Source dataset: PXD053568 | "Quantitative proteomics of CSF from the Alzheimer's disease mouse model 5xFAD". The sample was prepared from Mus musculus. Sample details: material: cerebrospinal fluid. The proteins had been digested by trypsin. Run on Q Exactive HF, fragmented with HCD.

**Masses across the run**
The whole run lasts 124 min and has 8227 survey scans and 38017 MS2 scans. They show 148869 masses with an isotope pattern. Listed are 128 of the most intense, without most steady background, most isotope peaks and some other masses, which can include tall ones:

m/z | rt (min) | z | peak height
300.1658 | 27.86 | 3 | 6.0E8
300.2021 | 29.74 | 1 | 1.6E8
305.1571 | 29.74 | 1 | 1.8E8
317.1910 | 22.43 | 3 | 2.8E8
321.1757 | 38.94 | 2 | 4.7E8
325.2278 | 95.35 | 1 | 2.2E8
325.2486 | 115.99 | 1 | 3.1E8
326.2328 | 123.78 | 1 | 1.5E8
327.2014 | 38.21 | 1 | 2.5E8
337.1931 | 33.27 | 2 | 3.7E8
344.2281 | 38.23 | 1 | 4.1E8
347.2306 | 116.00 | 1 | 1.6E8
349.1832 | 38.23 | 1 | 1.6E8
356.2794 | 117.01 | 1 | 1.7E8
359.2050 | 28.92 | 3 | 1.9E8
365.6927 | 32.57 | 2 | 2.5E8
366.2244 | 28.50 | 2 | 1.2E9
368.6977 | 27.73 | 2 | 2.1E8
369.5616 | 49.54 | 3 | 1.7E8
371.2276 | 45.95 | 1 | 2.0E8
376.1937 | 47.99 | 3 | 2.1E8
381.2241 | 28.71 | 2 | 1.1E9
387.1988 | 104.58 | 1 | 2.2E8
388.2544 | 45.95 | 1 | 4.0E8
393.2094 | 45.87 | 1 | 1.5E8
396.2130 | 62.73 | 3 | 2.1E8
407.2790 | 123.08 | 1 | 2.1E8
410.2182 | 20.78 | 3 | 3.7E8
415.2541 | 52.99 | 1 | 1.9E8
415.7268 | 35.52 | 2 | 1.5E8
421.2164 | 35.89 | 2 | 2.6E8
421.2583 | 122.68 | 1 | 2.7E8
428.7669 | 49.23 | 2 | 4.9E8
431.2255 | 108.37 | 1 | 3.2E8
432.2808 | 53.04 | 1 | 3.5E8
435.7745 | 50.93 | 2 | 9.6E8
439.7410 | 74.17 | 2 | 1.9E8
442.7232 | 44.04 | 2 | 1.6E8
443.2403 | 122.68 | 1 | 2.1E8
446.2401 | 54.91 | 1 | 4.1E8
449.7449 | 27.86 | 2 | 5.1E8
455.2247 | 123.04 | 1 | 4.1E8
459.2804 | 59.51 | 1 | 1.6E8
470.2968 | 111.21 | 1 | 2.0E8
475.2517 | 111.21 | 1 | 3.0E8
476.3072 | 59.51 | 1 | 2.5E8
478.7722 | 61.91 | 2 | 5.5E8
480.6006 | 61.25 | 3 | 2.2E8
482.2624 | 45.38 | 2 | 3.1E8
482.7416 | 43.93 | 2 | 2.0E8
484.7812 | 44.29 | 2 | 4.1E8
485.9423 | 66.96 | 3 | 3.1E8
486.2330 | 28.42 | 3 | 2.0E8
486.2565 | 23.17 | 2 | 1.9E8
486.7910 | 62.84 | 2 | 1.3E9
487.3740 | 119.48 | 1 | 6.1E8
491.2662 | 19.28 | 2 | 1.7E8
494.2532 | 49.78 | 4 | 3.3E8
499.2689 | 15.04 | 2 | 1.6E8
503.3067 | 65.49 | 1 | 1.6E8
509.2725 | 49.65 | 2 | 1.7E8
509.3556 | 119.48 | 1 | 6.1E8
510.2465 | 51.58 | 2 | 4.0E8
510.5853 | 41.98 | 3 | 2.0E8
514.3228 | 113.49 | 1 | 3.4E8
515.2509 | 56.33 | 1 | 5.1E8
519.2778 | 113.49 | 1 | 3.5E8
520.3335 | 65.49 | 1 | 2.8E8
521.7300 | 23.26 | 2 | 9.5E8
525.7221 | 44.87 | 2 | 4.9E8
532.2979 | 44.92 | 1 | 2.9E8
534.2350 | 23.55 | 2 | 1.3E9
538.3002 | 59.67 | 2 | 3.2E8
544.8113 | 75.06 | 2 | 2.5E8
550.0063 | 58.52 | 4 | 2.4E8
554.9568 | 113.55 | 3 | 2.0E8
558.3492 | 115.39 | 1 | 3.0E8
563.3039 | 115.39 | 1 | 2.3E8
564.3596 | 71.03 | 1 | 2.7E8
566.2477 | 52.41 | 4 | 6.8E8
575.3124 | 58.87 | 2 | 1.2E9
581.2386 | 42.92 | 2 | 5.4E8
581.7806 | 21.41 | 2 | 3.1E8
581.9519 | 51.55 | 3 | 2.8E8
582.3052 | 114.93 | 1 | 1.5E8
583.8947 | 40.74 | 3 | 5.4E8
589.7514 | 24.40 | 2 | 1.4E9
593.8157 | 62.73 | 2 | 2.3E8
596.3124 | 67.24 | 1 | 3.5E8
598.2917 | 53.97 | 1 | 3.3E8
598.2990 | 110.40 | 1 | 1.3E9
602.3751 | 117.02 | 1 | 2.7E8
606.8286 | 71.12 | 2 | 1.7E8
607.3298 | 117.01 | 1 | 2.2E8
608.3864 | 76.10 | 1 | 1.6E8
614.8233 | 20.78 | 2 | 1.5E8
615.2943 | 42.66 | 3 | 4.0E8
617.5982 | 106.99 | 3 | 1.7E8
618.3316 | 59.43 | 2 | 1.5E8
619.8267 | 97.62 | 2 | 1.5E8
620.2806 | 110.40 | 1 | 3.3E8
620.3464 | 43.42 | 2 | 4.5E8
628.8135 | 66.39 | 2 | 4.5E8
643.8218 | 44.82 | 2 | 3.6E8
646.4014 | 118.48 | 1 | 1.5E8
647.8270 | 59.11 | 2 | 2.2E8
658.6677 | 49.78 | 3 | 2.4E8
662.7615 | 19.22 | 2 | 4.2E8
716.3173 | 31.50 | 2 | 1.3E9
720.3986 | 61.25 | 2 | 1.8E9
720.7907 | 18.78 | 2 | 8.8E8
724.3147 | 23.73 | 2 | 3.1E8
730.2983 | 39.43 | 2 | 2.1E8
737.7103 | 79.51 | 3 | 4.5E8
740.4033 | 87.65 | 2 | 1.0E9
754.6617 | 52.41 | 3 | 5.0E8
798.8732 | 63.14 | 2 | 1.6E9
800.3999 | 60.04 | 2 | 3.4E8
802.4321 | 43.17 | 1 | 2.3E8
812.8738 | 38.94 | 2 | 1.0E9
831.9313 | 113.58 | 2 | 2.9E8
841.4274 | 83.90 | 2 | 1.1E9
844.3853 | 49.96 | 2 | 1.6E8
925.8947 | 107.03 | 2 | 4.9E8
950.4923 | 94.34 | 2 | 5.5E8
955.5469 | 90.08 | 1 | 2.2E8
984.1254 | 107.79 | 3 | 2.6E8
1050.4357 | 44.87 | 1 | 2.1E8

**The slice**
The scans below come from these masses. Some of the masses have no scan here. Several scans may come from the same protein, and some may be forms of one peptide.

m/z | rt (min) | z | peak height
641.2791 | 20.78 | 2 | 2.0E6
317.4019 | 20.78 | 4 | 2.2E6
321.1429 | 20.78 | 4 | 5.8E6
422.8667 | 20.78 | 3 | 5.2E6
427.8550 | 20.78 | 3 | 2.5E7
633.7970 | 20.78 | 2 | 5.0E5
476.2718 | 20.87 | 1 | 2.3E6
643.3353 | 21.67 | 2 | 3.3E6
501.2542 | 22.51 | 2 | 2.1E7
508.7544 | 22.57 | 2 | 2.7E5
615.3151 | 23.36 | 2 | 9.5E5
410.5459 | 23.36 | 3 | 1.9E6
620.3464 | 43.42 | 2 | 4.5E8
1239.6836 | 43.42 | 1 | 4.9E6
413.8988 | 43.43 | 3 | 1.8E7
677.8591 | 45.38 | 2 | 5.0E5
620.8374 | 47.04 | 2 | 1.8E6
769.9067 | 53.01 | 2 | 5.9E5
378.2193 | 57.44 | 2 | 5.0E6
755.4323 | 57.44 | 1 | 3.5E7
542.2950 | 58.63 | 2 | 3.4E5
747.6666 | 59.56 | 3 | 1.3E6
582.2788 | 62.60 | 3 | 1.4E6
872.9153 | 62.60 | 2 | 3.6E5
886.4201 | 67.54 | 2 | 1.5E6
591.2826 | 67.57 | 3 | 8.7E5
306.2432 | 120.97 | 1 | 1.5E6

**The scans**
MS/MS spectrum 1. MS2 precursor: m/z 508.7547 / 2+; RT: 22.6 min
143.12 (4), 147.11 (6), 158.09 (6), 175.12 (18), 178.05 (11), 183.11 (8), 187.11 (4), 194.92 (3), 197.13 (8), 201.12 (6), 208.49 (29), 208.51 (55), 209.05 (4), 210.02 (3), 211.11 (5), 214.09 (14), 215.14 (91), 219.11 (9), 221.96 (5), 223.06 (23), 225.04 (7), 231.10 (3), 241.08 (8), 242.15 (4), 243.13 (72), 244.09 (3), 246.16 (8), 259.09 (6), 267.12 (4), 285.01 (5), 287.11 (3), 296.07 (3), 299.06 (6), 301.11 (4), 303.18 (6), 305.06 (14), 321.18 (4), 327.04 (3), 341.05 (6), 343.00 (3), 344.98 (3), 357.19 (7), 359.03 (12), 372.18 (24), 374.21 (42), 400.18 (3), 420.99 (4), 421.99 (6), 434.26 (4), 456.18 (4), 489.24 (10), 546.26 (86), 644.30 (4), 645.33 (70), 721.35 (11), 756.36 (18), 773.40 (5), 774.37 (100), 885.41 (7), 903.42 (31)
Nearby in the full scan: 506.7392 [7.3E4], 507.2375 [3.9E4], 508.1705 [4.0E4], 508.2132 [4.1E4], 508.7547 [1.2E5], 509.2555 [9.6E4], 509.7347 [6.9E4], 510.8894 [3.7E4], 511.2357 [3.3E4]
Best hit: LEEVGN[+0.9840]QAR
Reliability: 0.99
From: Apolipoprotein E (Apoe, P08226)
Explained peaks:
774.37  y7
215.14  a2
546.26  y5
243.13  b2
645.33  y6
374.21  y3
903.42  y8
372.18  b3
175.12  y1
756.36  y7-H2O
489.24  y4
246.16  y2
241.08  int. EE-H2O
885.41  y8-H2O
357.19  y3-NH3
259.09  int. EE
158.09  y1-NH3
301.11  int. GN[+0.9840]Q
231.10  int. EE-CO
244.09  int. N[+0.9840]Q
400.18  int. VGN[+0.9840]Q

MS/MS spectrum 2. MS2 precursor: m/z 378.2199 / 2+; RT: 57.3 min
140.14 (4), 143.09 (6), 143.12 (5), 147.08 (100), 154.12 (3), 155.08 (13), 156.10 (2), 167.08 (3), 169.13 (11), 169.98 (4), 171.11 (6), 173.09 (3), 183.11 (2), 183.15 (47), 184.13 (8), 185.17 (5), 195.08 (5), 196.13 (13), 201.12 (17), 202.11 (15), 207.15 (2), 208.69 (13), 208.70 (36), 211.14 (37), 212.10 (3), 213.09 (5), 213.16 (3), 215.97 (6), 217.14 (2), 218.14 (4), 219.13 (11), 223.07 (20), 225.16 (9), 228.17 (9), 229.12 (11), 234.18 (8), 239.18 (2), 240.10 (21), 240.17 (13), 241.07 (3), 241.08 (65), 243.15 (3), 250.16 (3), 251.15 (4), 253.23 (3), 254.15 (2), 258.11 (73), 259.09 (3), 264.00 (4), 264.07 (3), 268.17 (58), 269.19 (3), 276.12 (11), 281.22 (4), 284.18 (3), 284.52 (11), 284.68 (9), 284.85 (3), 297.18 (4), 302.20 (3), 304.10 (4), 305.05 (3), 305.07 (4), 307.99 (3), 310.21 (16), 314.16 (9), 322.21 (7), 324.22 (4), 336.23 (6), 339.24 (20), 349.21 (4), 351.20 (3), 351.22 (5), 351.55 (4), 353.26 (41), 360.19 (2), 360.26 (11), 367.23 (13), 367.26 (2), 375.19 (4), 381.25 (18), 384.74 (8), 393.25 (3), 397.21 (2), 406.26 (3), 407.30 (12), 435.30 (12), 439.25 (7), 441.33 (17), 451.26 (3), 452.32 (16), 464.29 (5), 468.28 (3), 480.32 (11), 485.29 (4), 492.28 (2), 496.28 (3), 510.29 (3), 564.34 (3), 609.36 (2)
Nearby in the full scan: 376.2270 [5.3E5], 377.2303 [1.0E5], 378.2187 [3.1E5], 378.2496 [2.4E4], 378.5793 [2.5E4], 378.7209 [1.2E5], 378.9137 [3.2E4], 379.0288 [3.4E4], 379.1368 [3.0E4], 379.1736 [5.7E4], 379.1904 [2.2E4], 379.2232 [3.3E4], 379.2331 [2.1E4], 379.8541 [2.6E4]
Best hit: LGPLVEQ
Reliability: 0.90
From: Apolipoprotein E (Apoe, P08226)
Explained peaks:
147.08  y1
258.11  y2-H2O
268.17  b3
353.26  a4
381.25  b4
452.32  a5
310.21  int. PLV
240.17  a3
367.23  int. GPLV
276.12  y2
480.32  b5
439.25  int. PLVE
171.11  b2
143.12  a2
375.19  y3
259.09  y2-NH3
250.16  b3-H2O
609.36  b6

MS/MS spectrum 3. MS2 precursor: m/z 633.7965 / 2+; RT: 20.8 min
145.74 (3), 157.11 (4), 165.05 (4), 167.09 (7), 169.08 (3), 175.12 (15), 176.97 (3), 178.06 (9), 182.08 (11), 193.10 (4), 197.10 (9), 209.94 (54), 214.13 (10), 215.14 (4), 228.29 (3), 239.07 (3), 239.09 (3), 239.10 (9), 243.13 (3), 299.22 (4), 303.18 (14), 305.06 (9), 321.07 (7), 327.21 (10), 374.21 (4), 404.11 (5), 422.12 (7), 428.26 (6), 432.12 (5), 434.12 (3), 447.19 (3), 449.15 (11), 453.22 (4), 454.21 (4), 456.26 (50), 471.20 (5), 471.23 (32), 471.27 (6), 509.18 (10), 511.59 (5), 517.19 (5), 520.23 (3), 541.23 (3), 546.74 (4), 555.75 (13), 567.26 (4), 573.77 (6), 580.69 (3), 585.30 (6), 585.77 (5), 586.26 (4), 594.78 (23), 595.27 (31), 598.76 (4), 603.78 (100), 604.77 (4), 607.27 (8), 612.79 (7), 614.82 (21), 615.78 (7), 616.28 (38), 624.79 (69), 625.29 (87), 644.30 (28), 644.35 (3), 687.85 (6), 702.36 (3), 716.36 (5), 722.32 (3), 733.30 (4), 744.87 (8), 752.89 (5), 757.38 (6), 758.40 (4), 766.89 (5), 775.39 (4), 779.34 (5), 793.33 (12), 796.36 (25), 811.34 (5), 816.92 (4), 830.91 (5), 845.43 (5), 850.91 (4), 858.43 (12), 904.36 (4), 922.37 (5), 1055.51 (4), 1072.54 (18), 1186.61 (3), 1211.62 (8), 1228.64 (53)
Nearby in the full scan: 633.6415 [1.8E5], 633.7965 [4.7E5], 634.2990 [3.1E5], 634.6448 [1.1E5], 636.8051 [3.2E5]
Best hit: GRLEEVGNQAR + a calcium ion in place of two protons (+37.947 Da) (site open)
Reliability: 0.90
From: Apolipoprotein E (Apoe, P08226)
Explained peaks:
625.29  precursor-NH3++
624.79  precursor-H2O++
456.26  b4
471.23  y4-NH3
175.12  y1
793.33  y7-H2O
327.21  b3
214.13  b2
197.10  b2-NH3
428.26  a4
811.34  y7
779.34  b7
922.37  y8-H2O
299.22  a3
374.21  y3
157.11  y1-H2O
546.74  b10++
447.19  b8++
644.35  y6
722.32  b6

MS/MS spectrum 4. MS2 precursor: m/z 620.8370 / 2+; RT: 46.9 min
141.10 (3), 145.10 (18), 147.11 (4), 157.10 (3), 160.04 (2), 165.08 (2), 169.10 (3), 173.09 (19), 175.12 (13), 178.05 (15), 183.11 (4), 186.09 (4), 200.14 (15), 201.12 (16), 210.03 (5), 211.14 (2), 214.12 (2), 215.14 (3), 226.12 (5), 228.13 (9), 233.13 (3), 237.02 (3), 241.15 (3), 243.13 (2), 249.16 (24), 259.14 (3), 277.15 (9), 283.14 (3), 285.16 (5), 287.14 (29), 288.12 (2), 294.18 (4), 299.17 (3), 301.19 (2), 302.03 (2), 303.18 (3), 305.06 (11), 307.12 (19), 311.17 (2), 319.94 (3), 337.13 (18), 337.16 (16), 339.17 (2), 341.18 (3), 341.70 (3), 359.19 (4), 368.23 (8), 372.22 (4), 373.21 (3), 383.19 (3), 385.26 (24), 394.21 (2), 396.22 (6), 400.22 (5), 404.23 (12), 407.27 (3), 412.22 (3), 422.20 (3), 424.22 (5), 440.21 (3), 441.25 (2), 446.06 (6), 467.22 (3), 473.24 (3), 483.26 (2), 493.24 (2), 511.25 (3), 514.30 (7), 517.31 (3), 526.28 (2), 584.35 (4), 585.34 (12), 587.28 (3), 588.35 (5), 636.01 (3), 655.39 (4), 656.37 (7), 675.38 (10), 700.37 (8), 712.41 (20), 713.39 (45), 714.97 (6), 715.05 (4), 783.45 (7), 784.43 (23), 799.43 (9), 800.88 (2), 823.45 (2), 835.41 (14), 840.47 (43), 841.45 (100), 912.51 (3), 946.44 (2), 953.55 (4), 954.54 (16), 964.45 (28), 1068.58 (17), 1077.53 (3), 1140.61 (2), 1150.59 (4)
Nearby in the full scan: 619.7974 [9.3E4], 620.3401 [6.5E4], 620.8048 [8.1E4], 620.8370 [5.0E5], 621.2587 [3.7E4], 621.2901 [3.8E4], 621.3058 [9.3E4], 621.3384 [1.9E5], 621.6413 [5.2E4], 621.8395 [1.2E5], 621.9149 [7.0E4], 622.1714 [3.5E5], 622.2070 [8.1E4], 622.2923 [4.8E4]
Best hit: TANLGAGAAQ[+0.9840]PLR
Reliability: 0.99
From: Apolipoprotein E (Apoe, P08226)
Explained peaks:
841.45  y9
713.39  y7
287.14  b3
385.26  y3
784.43  y8
173.09  b2
145.10  a2
1068.58  y11
954.54  y10
200.14  int. NL-CO
175.12  y1
585.34  y5
228.13  int. NL
368.23  y3-NH3
514.30  y4
656.37  y6
285.16  int. NLG
400.22  b4
372.22  a4
186.09  int. AN
383.19  b4-NH3
511.25  b6-NH3
440.21  b5-NH3
259.14  a3
299.17  int. ANL
211.14  int. PL
526.28  y11-NH3++

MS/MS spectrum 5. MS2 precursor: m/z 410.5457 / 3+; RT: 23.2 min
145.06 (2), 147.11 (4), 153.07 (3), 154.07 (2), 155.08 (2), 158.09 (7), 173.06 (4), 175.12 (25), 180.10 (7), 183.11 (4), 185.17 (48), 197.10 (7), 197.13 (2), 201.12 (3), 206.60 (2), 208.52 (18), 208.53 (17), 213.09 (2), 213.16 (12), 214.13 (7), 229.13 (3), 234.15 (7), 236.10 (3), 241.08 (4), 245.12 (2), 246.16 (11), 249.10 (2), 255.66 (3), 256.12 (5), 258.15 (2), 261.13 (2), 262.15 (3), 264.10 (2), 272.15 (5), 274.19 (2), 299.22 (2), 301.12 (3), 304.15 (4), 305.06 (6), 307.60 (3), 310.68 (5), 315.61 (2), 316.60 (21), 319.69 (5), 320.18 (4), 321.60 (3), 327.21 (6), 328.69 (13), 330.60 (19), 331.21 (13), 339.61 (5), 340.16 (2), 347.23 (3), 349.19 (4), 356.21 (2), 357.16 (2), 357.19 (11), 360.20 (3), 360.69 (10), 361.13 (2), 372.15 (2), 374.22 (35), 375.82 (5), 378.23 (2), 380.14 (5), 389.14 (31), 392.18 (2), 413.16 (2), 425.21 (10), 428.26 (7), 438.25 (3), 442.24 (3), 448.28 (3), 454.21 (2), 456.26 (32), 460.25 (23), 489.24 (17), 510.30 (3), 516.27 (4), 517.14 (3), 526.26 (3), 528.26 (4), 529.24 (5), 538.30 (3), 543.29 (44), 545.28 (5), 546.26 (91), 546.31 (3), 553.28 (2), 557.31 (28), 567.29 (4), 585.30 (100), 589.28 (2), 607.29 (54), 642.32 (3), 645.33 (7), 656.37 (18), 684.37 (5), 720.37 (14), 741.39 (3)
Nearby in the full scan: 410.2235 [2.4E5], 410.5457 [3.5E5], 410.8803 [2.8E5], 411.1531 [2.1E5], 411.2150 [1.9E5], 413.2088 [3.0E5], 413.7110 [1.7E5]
Against scan 1, the neutral mass is about 213.12 Da heavier. Recurring here: scan 1's y1, y2, y3, y4, y5 and y6. Moved by the same mass: scan 1's b2 to 456.26 (b4 here), b3 to 585.30 (b5 here).
Best hit: GRLEEVGN[+0.9840]QAR
Reliability: 0.99
From: Apolipoprotein E (Apoe, P08226)
Explained peaks:
585.30  b5
546.26  y5
374.22  y3
456.26  b4
557.31  a5
175.12  y1
656.37  a6
489.24  y4
357.19  y3-NH3
246.16  y2
214.13  b2
197.10  b2-NH3
428.26  a4
645.33  y6
158.09  y1-NH3
327.21  b3
684.37  b6
529.24  y5-NH3
567.29  b5-H2O
528.26  b10++
229.13  y2-NH3
741.39  b7
438.25  b4-H2O
301.12  int. GN[+0.9840]Q
245.12  y4++
356.21  y3-H2O
299.22  a3
372.15  int. GN[+0.9840]QA

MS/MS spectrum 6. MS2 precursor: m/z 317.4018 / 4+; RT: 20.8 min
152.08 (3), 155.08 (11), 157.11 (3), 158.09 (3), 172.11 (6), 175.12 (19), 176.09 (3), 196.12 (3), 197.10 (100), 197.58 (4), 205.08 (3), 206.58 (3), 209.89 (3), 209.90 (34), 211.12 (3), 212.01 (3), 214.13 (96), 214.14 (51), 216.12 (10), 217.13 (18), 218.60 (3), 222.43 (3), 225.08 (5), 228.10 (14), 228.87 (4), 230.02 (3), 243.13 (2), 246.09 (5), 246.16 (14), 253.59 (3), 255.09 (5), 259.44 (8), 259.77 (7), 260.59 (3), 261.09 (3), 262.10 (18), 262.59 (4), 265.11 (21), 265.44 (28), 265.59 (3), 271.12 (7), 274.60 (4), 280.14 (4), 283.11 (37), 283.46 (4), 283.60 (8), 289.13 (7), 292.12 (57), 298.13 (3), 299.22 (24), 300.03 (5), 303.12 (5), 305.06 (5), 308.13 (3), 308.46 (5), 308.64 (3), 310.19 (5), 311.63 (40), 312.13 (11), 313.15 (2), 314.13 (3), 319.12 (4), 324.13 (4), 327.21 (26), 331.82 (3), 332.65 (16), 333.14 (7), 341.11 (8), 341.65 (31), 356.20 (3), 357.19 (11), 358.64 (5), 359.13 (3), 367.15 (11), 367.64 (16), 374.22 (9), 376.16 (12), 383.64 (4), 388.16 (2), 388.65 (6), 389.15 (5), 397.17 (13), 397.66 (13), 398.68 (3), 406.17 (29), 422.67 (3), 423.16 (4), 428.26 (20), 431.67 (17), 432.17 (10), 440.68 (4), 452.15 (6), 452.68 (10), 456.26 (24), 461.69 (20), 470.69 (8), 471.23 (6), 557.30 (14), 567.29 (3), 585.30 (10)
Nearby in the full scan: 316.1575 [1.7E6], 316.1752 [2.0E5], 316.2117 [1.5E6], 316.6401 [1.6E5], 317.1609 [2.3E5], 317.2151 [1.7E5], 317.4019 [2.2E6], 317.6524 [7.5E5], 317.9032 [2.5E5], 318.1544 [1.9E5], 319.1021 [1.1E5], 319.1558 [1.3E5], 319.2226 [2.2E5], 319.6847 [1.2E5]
The same neutral mass and time as scan 3, whose b2, b3, b4 and y3 recur. So this is probably the same peptide, though this scan can't settle it alone.
Best hit: not identified

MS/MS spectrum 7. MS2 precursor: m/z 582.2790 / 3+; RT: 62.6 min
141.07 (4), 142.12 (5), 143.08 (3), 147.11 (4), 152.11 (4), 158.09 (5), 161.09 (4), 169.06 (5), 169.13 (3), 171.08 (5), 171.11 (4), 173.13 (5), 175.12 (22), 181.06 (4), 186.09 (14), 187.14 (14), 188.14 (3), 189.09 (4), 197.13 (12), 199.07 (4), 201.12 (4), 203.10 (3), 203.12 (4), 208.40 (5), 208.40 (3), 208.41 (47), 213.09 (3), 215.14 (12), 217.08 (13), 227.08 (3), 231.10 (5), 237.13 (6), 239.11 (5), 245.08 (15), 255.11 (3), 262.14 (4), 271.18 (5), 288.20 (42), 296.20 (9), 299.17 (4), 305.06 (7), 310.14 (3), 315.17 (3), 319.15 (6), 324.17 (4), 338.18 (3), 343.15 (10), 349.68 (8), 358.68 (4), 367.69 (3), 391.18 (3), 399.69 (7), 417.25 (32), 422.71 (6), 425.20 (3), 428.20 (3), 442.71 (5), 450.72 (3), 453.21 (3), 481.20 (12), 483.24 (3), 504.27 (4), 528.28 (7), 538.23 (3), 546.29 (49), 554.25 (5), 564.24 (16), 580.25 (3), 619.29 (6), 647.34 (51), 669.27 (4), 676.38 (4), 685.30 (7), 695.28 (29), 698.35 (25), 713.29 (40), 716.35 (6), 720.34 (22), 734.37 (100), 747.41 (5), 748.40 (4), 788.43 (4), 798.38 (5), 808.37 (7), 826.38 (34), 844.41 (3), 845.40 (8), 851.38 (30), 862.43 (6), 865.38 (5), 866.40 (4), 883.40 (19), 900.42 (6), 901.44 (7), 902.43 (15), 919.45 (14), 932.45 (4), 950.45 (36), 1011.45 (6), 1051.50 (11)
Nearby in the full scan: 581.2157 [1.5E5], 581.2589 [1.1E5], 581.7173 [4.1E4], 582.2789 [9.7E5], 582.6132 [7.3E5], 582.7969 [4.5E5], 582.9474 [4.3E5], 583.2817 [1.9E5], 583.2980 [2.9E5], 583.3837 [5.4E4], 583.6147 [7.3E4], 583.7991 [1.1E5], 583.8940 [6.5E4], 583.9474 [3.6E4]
Best hit: N[+0.9840]EVHTMLGQSTEEIR
Reliability: 0.99
From: Apolipoprotein E (Apoe, P08226)
Explained peaks:
734.37  y6
647.34  y5
546.29  y4
288.20  y2
713.29  b6
826.38  b7
417.25  y3
695.28  b6-H2O
175.12  y1
883.40  b8
564.24  b5-H2O
245.08  b2
902.43  y8-NH3
186.09  int. GQ
919.45  y8
217.08  a2
481.20  b4
845.40  y7-NH3
901.44  y8-H2O
808.37  b7-H2O
685.30  a6
528.28  y4-H2O
716.35  y6-H2O
862.43  y7
422.71  y7-H2O++
1011.45  b9
237.13  int. VH
158.09  y1-NH3
171.08  int. ST-H2O
271.18  y2-NH3
798.38  a7
239.11  int. HT
865.38  b8-H2O
231.10  int. TE
189.09  int. ST
324.17  y5++
358.68  y6-H2O++
161.09  int. ST-CO
171.11  int. LG
299.17  int. LGQ
483.24  int. HTML
213.09  int. TE-H2O
203.10  int. TE-CO
453.21  a4
844.41  y7-H2O
338.18  int. VHT
367.69  y6++
315.17  y5-H2O++

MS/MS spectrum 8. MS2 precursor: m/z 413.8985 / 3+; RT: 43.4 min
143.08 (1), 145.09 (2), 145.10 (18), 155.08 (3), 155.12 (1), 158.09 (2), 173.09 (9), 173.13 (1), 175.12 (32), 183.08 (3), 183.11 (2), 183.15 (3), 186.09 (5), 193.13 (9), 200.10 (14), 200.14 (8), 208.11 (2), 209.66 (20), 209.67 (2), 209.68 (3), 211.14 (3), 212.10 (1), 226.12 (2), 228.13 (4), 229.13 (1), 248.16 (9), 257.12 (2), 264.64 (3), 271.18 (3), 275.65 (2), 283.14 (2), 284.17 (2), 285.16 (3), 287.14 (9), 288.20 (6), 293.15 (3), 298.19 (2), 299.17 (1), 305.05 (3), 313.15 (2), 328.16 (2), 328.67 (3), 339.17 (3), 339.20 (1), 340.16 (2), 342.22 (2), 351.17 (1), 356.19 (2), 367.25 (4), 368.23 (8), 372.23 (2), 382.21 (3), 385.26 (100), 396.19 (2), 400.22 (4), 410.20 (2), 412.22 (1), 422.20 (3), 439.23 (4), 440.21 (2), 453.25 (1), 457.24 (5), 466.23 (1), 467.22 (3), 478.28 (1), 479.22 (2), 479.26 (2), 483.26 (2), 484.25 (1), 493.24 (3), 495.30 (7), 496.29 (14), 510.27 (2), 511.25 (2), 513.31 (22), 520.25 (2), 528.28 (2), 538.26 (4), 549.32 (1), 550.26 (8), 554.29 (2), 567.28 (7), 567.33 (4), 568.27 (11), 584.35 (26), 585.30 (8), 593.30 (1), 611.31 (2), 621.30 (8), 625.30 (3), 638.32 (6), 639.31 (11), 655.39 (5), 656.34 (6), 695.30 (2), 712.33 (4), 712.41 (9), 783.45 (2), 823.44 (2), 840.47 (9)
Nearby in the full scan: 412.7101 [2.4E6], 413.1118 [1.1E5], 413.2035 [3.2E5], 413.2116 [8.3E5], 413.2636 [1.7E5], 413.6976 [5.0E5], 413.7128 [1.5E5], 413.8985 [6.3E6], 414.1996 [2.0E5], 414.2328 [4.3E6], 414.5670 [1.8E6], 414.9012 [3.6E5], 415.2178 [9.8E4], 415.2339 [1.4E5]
Compared with scan 4, the neutral mass is about 0.99 Da lighter. The peaks in common include scan 4's b2, b3, b4, y1 and y3. Moved by the same mass: that scan's y4 to 513.31, y5 to 584.35, y6 to 655.39, y7 to 712.41, y8 to 783.45.
Best hit: TANLGAGAAQPLR
Reliability: 0.99
From: Apolipoprotein E (Apoe, P08226)
Explained peaks:
385.26  y3
175.12  y1
584.35  y5
513.31  y4
145.10  a2
496.29  y4-NH3
200.10  int. AQ
568.27  b7-NH3
639.31  b8-NH3
712.41  y7
173.09  b2
287.14  b3
193.13  y3++
840.47  y9
200.14  int. NL-CO
368.23  y3-NH3
585.30  b7
495.30  y4-H2O
567.28  b7-H2O
656.34  b8
638.32  b8-H2O
288.20  y2
655.39  y6
457.24  b5
186.09  int. AN
439.23  b5-H2O
400.22  b4
367.25  y3-H2O
228.13  int. NL
155.08  b2-H2O
211.14  int. PL
183.15  int. PL-CO
382.21  b4-H2O
271.18  y2-NH3
285.16  int. NLG
257.12  int. GAGA
440.21  b5-NH3
528.28  b6
510.27  b6-H2O
783.45  y8
226.12  int. QP
823.44  y9-NH3
158.09  y1-NH3
356.19  int. ANLG
511.25  b6-NH3
372.23  a4
328.16  int. GAAQ
284.17  y5-NH3++
339.20  int. QPL
143.08  int. AA
299.17  int. ANL
412.22  y9-NH3++

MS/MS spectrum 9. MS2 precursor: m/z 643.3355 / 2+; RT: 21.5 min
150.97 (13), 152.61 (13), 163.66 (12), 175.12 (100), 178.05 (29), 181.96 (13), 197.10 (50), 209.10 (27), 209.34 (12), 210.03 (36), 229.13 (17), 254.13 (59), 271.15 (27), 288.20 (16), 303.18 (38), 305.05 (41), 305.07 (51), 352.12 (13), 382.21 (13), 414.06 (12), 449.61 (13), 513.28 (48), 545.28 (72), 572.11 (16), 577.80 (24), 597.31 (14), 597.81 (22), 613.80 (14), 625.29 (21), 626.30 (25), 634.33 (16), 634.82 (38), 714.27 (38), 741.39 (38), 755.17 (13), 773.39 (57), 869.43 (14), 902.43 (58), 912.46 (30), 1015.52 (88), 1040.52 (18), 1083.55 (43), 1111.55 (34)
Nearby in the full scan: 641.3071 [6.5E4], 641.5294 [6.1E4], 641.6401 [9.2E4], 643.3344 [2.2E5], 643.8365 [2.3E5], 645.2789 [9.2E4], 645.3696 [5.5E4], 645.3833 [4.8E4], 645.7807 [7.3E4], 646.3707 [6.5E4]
Best hit: [+57.0215]-GRLEEVGNQAR
Reliability: 0.70
Alternatives: none of these (prob. 0.30)
From: Apolipoprotein E (Apoe, P08226), if the peptide is right
Explained peaks:
175.12  y1
1015.52  y9
545.28  y5
254.13  b2-NH3
902.43  y8
773.39  y7
513.28  b4
1083.55  a10
634.82  precursor-NH3++
741.39  b6
1111.55  b10
912.46  b8
271.15  b2
577.80  y10-NH3++
625.29  b5-NH3
1040.52  b9
229.13  y2-NH3
634.33  precursor-H2O++

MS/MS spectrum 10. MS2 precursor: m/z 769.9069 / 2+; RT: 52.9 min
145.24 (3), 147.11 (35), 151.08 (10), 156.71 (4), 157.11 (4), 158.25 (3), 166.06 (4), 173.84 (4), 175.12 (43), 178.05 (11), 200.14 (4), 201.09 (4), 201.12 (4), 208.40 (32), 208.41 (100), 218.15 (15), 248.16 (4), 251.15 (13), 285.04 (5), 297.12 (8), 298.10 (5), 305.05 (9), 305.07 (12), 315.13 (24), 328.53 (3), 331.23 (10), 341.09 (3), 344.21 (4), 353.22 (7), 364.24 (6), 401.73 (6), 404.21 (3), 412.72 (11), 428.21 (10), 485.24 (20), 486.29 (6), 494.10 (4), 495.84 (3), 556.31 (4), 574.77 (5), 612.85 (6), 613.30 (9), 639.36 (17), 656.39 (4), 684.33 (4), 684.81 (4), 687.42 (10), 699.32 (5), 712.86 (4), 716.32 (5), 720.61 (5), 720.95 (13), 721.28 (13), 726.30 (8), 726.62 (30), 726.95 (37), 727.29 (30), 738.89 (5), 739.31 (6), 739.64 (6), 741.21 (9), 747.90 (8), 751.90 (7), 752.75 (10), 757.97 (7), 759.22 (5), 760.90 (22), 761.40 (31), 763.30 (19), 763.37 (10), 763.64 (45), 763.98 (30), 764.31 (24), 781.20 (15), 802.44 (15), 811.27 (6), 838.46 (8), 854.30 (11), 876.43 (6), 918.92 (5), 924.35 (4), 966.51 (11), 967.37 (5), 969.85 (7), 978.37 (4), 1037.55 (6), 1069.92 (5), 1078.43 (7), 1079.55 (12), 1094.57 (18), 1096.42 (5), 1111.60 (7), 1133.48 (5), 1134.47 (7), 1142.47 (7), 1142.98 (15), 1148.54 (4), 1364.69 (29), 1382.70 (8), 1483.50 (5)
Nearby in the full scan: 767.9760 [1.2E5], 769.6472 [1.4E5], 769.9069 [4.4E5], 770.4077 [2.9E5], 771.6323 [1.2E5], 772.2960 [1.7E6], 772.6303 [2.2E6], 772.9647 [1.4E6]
Best hit: [+27.9949]-TANLGAGAAQPLRDR
Reliability: 0.75
Alternatives: T[+27.9949]ANLGAGAAQPLRDR (prob. 0.10); none of these (prob. 0.15)
From: Apolipoprotein E (Apoe, P08226)
Explained peaks (top candidate):
175.12  y1
761.40  precursor-NH3++
1364.69  b14
315.13  b3
760.90  precursor-H2O++
485.24  b5
1094.57  y11-NH3
639.36  y5-NH3
966.51  y9-NH3
428.21  b4
613.30  b7
838.46  y7-NH3
297.12  b3-H2O
1111.60  y11
612.85  y12++
1037.55  y10-NH3
556.31  y11++
201.09  b2
157.11  y1-H2O
684.33  b8
656.39  y5

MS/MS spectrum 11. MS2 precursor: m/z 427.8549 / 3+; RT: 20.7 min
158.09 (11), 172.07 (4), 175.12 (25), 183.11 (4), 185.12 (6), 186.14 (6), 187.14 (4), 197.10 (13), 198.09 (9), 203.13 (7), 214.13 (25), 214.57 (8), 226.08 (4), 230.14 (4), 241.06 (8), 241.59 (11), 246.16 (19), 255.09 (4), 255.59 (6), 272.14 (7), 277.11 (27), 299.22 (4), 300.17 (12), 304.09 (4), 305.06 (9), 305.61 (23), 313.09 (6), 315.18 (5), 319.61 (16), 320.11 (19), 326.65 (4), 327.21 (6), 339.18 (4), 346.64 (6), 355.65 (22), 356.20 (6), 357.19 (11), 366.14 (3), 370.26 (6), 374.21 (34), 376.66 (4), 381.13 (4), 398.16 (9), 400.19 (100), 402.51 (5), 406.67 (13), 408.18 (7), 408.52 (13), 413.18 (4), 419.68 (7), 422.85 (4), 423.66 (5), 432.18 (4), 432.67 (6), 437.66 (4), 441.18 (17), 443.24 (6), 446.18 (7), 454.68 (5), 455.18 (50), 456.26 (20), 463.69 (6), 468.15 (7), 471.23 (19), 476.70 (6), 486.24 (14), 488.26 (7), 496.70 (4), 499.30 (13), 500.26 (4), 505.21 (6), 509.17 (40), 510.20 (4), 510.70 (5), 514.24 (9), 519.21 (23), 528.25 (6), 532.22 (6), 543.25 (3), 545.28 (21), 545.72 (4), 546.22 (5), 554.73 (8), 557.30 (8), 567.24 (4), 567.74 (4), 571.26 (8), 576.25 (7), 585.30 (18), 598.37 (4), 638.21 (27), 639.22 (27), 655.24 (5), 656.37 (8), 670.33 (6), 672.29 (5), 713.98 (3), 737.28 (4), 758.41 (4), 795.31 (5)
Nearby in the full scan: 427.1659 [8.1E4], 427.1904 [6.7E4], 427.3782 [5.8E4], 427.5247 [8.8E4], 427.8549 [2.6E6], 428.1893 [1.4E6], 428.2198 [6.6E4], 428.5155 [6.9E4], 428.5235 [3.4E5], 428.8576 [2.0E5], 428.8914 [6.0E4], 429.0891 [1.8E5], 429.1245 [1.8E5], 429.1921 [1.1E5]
Relative to scan 3, this peptide measures about 14.96 Da heavier. Recurring here: that scan's b2, b3, y1 and y3. Moved by the same mass: that scan's b6 to 737.28.
Best hit: GRLEEVGNQAR with an iron(III) ion in place of three protons (+52.911 Da) (unlocalised)
Reliability: 0.90
From: Apolipoprotein E (Apoe, P08226)
Explained peaks:
509.17  b4
374.21  y3
638.21  b5
175.12  y1
214.13  b2
545.28  y5
246.16  y2
471.23  y4-NH3
319.61  b5++
197.10  b2-NH3
357.19  y3-NH3
158.09  y1-NH3
488.26  y4
186.14  a2
528.25  y5-NH3
327.21  b3
356.20  y3-H2O
737.28  b6
299.22  a3
255.09  b4++

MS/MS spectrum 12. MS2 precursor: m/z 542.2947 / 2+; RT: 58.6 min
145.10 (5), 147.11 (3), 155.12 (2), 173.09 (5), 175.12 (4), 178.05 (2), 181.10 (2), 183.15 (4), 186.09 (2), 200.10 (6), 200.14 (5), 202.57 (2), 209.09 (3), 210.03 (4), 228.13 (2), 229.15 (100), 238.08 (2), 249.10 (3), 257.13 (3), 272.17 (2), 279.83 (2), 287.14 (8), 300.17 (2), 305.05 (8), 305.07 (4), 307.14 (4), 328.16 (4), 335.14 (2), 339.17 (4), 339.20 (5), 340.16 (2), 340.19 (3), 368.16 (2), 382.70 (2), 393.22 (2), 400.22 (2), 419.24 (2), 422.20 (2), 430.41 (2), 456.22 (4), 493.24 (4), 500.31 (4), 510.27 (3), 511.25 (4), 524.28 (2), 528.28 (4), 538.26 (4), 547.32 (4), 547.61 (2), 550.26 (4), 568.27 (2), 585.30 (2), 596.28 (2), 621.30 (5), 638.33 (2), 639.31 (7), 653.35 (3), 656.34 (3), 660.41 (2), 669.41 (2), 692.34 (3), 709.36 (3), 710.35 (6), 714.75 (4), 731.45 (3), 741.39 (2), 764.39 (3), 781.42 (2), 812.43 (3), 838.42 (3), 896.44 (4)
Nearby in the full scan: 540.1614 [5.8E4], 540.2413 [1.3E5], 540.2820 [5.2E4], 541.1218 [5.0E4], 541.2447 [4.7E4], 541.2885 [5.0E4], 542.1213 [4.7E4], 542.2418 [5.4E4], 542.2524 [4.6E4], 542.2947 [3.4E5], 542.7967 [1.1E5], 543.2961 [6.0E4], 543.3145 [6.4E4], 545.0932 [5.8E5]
Against scan 8, the neutral mass is about 156.10 Da lighter. The peaks in common include that scan's b2, b3, b4, b6, b7 and b8. Shifted by that mass: that scan's y3 to 229.15 (y2 here).
Best hit: TANLGAGAAQPL
Reliability: 0.99
From: Apolipoprotein E (Apoe, P08226)
Explained peaks:
229.15  y2
287.14  b3
639.31  b8-NH3
710.35  b9-NH3
200.10  int. AQ
145.10  a2
173.09  b2
339.20  y3-H2O
200.14  int. NL-CO
328.16  int. GAAQ
528.28  b6
511.25  b6-NH3
656.34  b8
257.13  int. GAGA
709.36  b9-H2O
510.27  b6-H2O
340.19  y3-NH3
568.27  b7-NH3
638.33  b8-H2O
585.30  b7
186.09  int. AN
400.22  b4
228.13  int. NL

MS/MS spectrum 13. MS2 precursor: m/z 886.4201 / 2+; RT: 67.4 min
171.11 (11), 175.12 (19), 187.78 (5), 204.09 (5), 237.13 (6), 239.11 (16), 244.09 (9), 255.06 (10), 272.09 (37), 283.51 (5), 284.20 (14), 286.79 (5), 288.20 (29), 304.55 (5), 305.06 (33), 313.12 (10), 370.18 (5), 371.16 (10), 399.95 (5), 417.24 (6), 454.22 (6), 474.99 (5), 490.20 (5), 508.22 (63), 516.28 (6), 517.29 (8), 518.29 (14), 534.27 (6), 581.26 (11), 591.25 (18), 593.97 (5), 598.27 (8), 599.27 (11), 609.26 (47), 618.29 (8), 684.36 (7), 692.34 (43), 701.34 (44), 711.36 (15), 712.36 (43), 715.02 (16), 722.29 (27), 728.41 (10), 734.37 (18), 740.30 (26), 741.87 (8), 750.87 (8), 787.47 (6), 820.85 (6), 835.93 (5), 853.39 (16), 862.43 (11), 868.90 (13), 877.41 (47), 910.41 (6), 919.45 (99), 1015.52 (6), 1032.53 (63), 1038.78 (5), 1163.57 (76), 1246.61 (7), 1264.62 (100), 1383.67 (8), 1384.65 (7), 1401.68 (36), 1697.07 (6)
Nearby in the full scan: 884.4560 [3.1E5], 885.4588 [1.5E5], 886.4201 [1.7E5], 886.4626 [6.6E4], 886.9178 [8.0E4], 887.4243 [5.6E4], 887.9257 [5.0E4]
Compared with scan 7, this peptide measures about 27.01 Da heavier. Shared peaks include scan 7's y1, y2, y3, y6, y7 and y8. Moved by the same mass: scan 7's b2 to 272.09, b4 to 508.22, b6 to 740.30, b7 to 853.39, b8 to 910.41.
Best hit: [+27.9949]-NEVHTMLGQSTEEIR
Reliability: 0.85
Alternatives: none of these (prob. 0.15)
From: Apolipoprotein E (Apoe, P08226)
Explained peaks:
1264.62  y11
919.45  y8
1163.57  y10
508.22  b4
1032.53  y9
877.41  precursor-H2O++
609.26  b5
701.34  y12++
692.34  y12-H2O++
272.09  b2
1401.68  y12
288.20  y2
722.29  b6-H2O
740.30  b6
175.12  y1
734.37  y6
591.25  b5-H2O
853.39  b7
239.11  int. HT
862.43  y7
171.11  int. LG
581.26  a5
255.06  b2-NH3
371.16  b3
244.09  a2
1383.67  y12-H2O
741.87  y13-H2O++
750.87  y13++
1246.61  y11-H2O
1384.65  y12-NH3
237.13  int. VH
417.24  y3
910.41  b8
490.20  b4-H2O

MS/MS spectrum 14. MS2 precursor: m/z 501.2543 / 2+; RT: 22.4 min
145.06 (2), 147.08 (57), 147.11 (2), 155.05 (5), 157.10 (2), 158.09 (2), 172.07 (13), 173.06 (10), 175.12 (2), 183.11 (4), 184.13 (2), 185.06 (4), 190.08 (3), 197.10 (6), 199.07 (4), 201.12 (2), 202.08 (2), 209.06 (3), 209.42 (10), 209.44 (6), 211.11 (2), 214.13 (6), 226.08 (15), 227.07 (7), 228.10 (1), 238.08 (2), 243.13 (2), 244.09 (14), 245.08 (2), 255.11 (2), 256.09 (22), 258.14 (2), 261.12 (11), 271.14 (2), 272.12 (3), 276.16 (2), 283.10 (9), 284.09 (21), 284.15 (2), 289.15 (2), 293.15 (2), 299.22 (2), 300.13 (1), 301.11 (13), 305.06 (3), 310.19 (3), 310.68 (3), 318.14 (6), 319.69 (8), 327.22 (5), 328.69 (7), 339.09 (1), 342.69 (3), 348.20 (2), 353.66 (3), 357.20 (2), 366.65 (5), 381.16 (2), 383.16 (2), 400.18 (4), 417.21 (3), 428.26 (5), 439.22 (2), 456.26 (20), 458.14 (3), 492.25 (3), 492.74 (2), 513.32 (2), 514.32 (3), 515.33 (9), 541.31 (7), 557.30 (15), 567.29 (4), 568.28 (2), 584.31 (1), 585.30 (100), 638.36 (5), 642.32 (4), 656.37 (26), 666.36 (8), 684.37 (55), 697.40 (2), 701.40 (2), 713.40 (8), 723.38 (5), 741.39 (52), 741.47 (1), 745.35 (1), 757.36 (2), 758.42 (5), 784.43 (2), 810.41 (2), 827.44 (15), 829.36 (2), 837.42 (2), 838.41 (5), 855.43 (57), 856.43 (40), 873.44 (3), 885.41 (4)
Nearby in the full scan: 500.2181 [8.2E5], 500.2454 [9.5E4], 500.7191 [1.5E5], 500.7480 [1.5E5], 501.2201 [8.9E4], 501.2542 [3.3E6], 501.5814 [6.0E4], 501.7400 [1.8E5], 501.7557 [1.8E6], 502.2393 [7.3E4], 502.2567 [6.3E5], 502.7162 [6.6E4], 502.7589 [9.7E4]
Against scan 5, the neutral mass is about 228.12 Da lighter. The peaks in common include scan 5's b2, b3, b4, b5, b6 and b7. Moved by the same mass: that scan's y4 to 261.12 (y2 here), y5 to 318.14 (y3 here), y6 to 417.21 (y4 here).
Best hit: GRLEEVGNQ
Reliability: 0.99
From: Apolipoprotein E (Apoe, P08226)
Explained peaks:
585.30  b5
855.43  b8
147.08  y1
684.37  b6
741.39  b7
656.37  a6
456.26  b4
827.44  a8
557.30  a5
244.09  y2-NH3
301.11  y3-NH3
172.07  int. GN
261.12  y2
713.40  a7
666.36  b6-H2O
214.13  b2
318.14  y3
197.10  b2-NH3
838.41  b8-NH3
327.22  b3
428.26  a4
723.38  b7-H2O
567.29  b5-H2O
400.18  y4-NH3
342.69  b6++
492.25  precursor-H2O++
417.21  y4
310.19  b3-NH3
837.42  b8-H2O
299.22  a3
492.74  precursor-NH3++
243.13  int. LE
271.14  int. VGN
157.10  int. VG
284.15  b5-H2O++
293.15  b5++
568.28  b5-NH3
300.13  y3-H2O

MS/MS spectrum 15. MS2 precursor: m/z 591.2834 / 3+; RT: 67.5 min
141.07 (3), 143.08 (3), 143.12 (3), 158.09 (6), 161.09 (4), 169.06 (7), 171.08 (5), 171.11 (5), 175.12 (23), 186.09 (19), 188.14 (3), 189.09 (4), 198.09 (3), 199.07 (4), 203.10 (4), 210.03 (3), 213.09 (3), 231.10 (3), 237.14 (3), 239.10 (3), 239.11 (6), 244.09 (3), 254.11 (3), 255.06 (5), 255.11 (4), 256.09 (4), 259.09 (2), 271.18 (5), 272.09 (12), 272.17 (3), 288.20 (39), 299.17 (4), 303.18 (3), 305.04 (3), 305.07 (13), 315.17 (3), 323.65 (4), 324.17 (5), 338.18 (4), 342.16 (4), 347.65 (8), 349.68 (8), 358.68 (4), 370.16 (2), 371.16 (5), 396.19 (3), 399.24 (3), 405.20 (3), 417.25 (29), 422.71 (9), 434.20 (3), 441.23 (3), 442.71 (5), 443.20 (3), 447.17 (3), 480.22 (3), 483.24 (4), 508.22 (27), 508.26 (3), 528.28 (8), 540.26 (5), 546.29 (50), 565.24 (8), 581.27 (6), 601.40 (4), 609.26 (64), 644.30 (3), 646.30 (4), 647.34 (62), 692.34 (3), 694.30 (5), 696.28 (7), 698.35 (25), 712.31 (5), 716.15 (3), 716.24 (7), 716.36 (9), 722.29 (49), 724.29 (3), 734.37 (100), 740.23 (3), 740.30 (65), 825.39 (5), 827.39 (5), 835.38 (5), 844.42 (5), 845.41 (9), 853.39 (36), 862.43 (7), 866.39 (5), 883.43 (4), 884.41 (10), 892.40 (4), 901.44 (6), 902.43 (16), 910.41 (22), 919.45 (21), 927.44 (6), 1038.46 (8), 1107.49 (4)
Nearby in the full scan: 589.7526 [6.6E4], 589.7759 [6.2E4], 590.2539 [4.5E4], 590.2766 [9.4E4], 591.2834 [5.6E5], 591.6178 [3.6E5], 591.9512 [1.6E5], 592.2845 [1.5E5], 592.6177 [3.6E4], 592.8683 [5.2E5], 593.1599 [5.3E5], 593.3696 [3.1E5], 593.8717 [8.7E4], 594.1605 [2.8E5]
Same neutral mass as scan 13, at another charge and at about the same time. The peaks in common include that scan's b7, b8, y1, y2, y3, y6, y7 and y8.
Best hit: [+27.9949]-NEVHTMLGQSTEEIR
Reliability: 0.90
From: Apolipoprotein E (Apoe, P08226)
Explained peaks:
734.37  y6
740.30  b6
609.26  b5
647.34  y5
546.29  y4
722.29  b6-H2O
288.20  y2
853.39  b7
417.25  y3
508.22  b4
175.12  y1
910.41  b8
919.45  y8
186.09  int. GQ
902.43  y8-NH3
272.09  b2
422.71  y7-H2O++
716.36  y6-H2O
1038.46  b9
528.28  y4-H2O
862.43  y7
901.44  y8-H2O
158.09  y1-NH3
239.11  int. HT
581.27  a5
171.08  int. ST-H2O
324.17  y5++
371.16  b3
835.38  b7-H2O
255.06  b2-NH3
271.18  y2-NH3
171.11  int. LG
712.31  a6
844.42  y7-H2O
825.39  a7
483.24  int. HTML
203.10  int. TE-CO
189.09  int. ST
299.17  int. LGQ
892.40  b8-H2O
161.09  int. ST-CO
338.18  int. VHT
358.68  y6-H2O++
1107.49  b10-H2O
447.17  int. STEE
237.14  int. VH
244.09  a2
508.26  y9-NH3++
213.09  int. TE-H2O
399.24  y3-H2O
315.17  y5-H2O++
480.22  a4
692.34  y12-H2O++
231.10  int. TE
143.12  int. LG-CO
370.16  int. HTM
259.09  int. EE

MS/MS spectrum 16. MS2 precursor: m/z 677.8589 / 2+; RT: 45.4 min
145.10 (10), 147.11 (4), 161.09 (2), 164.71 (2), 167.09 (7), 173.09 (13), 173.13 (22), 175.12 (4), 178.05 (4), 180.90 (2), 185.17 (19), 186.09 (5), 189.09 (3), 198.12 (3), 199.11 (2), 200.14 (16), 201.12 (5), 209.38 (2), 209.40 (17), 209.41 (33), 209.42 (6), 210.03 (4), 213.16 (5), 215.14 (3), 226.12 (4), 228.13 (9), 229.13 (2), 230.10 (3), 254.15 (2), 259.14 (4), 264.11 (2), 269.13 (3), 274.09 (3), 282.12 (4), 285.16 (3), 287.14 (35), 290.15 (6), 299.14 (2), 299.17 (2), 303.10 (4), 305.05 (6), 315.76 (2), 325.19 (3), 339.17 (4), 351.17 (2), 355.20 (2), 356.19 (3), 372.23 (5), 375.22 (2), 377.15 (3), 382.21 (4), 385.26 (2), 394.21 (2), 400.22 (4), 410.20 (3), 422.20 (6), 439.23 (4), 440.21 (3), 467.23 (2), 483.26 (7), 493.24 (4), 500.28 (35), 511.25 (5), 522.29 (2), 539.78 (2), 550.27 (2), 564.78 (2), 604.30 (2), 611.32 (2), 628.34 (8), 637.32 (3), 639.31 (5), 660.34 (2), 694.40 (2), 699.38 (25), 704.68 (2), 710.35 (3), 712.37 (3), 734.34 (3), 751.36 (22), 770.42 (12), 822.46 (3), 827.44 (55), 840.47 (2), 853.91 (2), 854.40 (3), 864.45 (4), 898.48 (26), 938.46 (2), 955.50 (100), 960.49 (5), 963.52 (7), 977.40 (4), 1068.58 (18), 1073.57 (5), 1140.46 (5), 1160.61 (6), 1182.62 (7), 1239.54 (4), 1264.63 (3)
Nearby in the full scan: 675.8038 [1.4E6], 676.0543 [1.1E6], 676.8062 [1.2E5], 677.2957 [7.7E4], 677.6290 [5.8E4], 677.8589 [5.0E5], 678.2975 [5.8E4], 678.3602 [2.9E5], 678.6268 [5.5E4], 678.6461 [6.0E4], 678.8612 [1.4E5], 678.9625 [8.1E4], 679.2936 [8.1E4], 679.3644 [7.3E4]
Compared with scan 8, the neutral mass is about 115.03 Da heavier. Recurring here: scan 8's b2, b3 and b4. Moved by the same mass: scan 8's y1 to 290.15 (y2 here), y3 to 500.28 (y4 here), y4 to 628.34 (y5 here), y5 to 699.38 (y6 here), y6 to 770.42 (y7 here).
Best hit: TANLGAGAAQPLRD
Reliability: 0.99
From: Apolipoprotein E (Apoe, P08226)
Explained peaks:
955.50  y10
827.44  y8
287.14  b3
500.28  y4
898.48  y9
699.38  y6
1068.58  y11
200.14  int. NL-CO
173.09  b2
770.42  y7
145.10  a2
228.13  int. NL
628.34  y5
483.26  y4-NH3
1182.62  y12
290.15  y2
372.23  a4
639.31  b8-NH3
186.09  int. AN
511.25  b6-NH3
400.22  b4
226.12  int. QP
439.23  b5-H2O
259.14  a3
382.21  b4-H2O
285.16  int. NLG
198.12  int. QP-CO
710.35  b9-NH3
356.19  int. ANLG
269.13  b3-H2O
440.21  b5-NH3
938.46  y10-NH3
299.17  int. ANL

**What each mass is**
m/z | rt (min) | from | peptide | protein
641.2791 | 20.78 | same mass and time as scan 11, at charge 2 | GRLEEVGNQAR + an iron(III) ion in place of three protons (+52.911 Da) (site open) | Apoe
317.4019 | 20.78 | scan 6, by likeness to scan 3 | GRLEEVGNQAR + a calcium ion in place of two protons (+37.947 Da) (site open) | Apoe
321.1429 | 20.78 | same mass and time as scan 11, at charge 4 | GRLEEVGNQAR with an iron(III) ion in place of three protons (+52.911 Da) (unlocalised) | Apoe
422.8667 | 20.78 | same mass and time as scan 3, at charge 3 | GRLEEVGNQAR with a calcium ion in place of two protons (+37.947 Da); the site is not settled | Apoe
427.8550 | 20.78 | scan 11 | GRLEEVGNQAR plus an iron(III) ion in place of three protons (+52.911 Da), site not determined | Apoe
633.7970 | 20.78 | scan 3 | GRLEEVGNQAR and a calcium ion in place of two protons (+37.947 Da), position not fixed by the fragments | Apoe
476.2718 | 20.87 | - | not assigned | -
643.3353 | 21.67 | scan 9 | [+57.0215]-GRLEEVGNQAR (uncertain) | Apoe, if the peptide is right
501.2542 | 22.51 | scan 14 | GRLEEVGNQ | Apoe
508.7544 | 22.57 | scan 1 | LEEVGN[+0.9840]QAR | Apoe
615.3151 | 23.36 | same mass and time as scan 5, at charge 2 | GRLEEVGN[+0.9840]QAR | Apoe
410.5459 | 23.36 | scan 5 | GRLEEVGN[+0.9840]QAR | Apoe
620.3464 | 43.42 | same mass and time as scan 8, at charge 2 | TANLGAGAAQPLR | Apoe
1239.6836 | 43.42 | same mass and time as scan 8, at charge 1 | TANLGAGAAQPLR | Apoe
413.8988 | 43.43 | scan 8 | TANLGAGAAQPLR | Apoe
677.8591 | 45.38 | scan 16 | TANLGAGAAQPLRD | Apoe
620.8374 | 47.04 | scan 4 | TANLGAGAAQ[+0.9840]PLR | Apoe
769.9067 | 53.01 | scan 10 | [+27.9949]-TANLGAGAAQPLRDR (site uncertain) | Apoe
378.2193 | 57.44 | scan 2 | LGPLVEQ | Apoe
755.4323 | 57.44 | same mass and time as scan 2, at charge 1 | LGPLVEQ | Apoe
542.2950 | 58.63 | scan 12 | TANLGAGAAQPL | Apoe
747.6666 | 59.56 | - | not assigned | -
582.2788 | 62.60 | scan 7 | N[+0.9840]EVHTMLGQSTEEIR | Apoe
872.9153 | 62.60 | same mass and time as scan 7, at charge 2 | N[+0.9840]EVHTMLGQSTEEIR | Apoe
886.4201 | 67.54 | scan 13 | [+27.9949]-NEVHTMLGQSTEEIR | Apoe
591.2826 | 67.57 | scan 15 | [+27.9949]-NEVHTMLGQSTEEIR | Apoe
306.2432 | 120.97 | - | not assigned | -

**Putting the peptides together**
- Scans 1, 2, 3, 4, 5, 7, 8, 10, 11, 12, 13, 14, 15 and 16: 9 peptides of Apolipoprotein E (Apoe, P08226). These scans cover residues 130-144, 191-197, 202-216 and 226-236 of its 311 residues. Scan 9 may belong here too.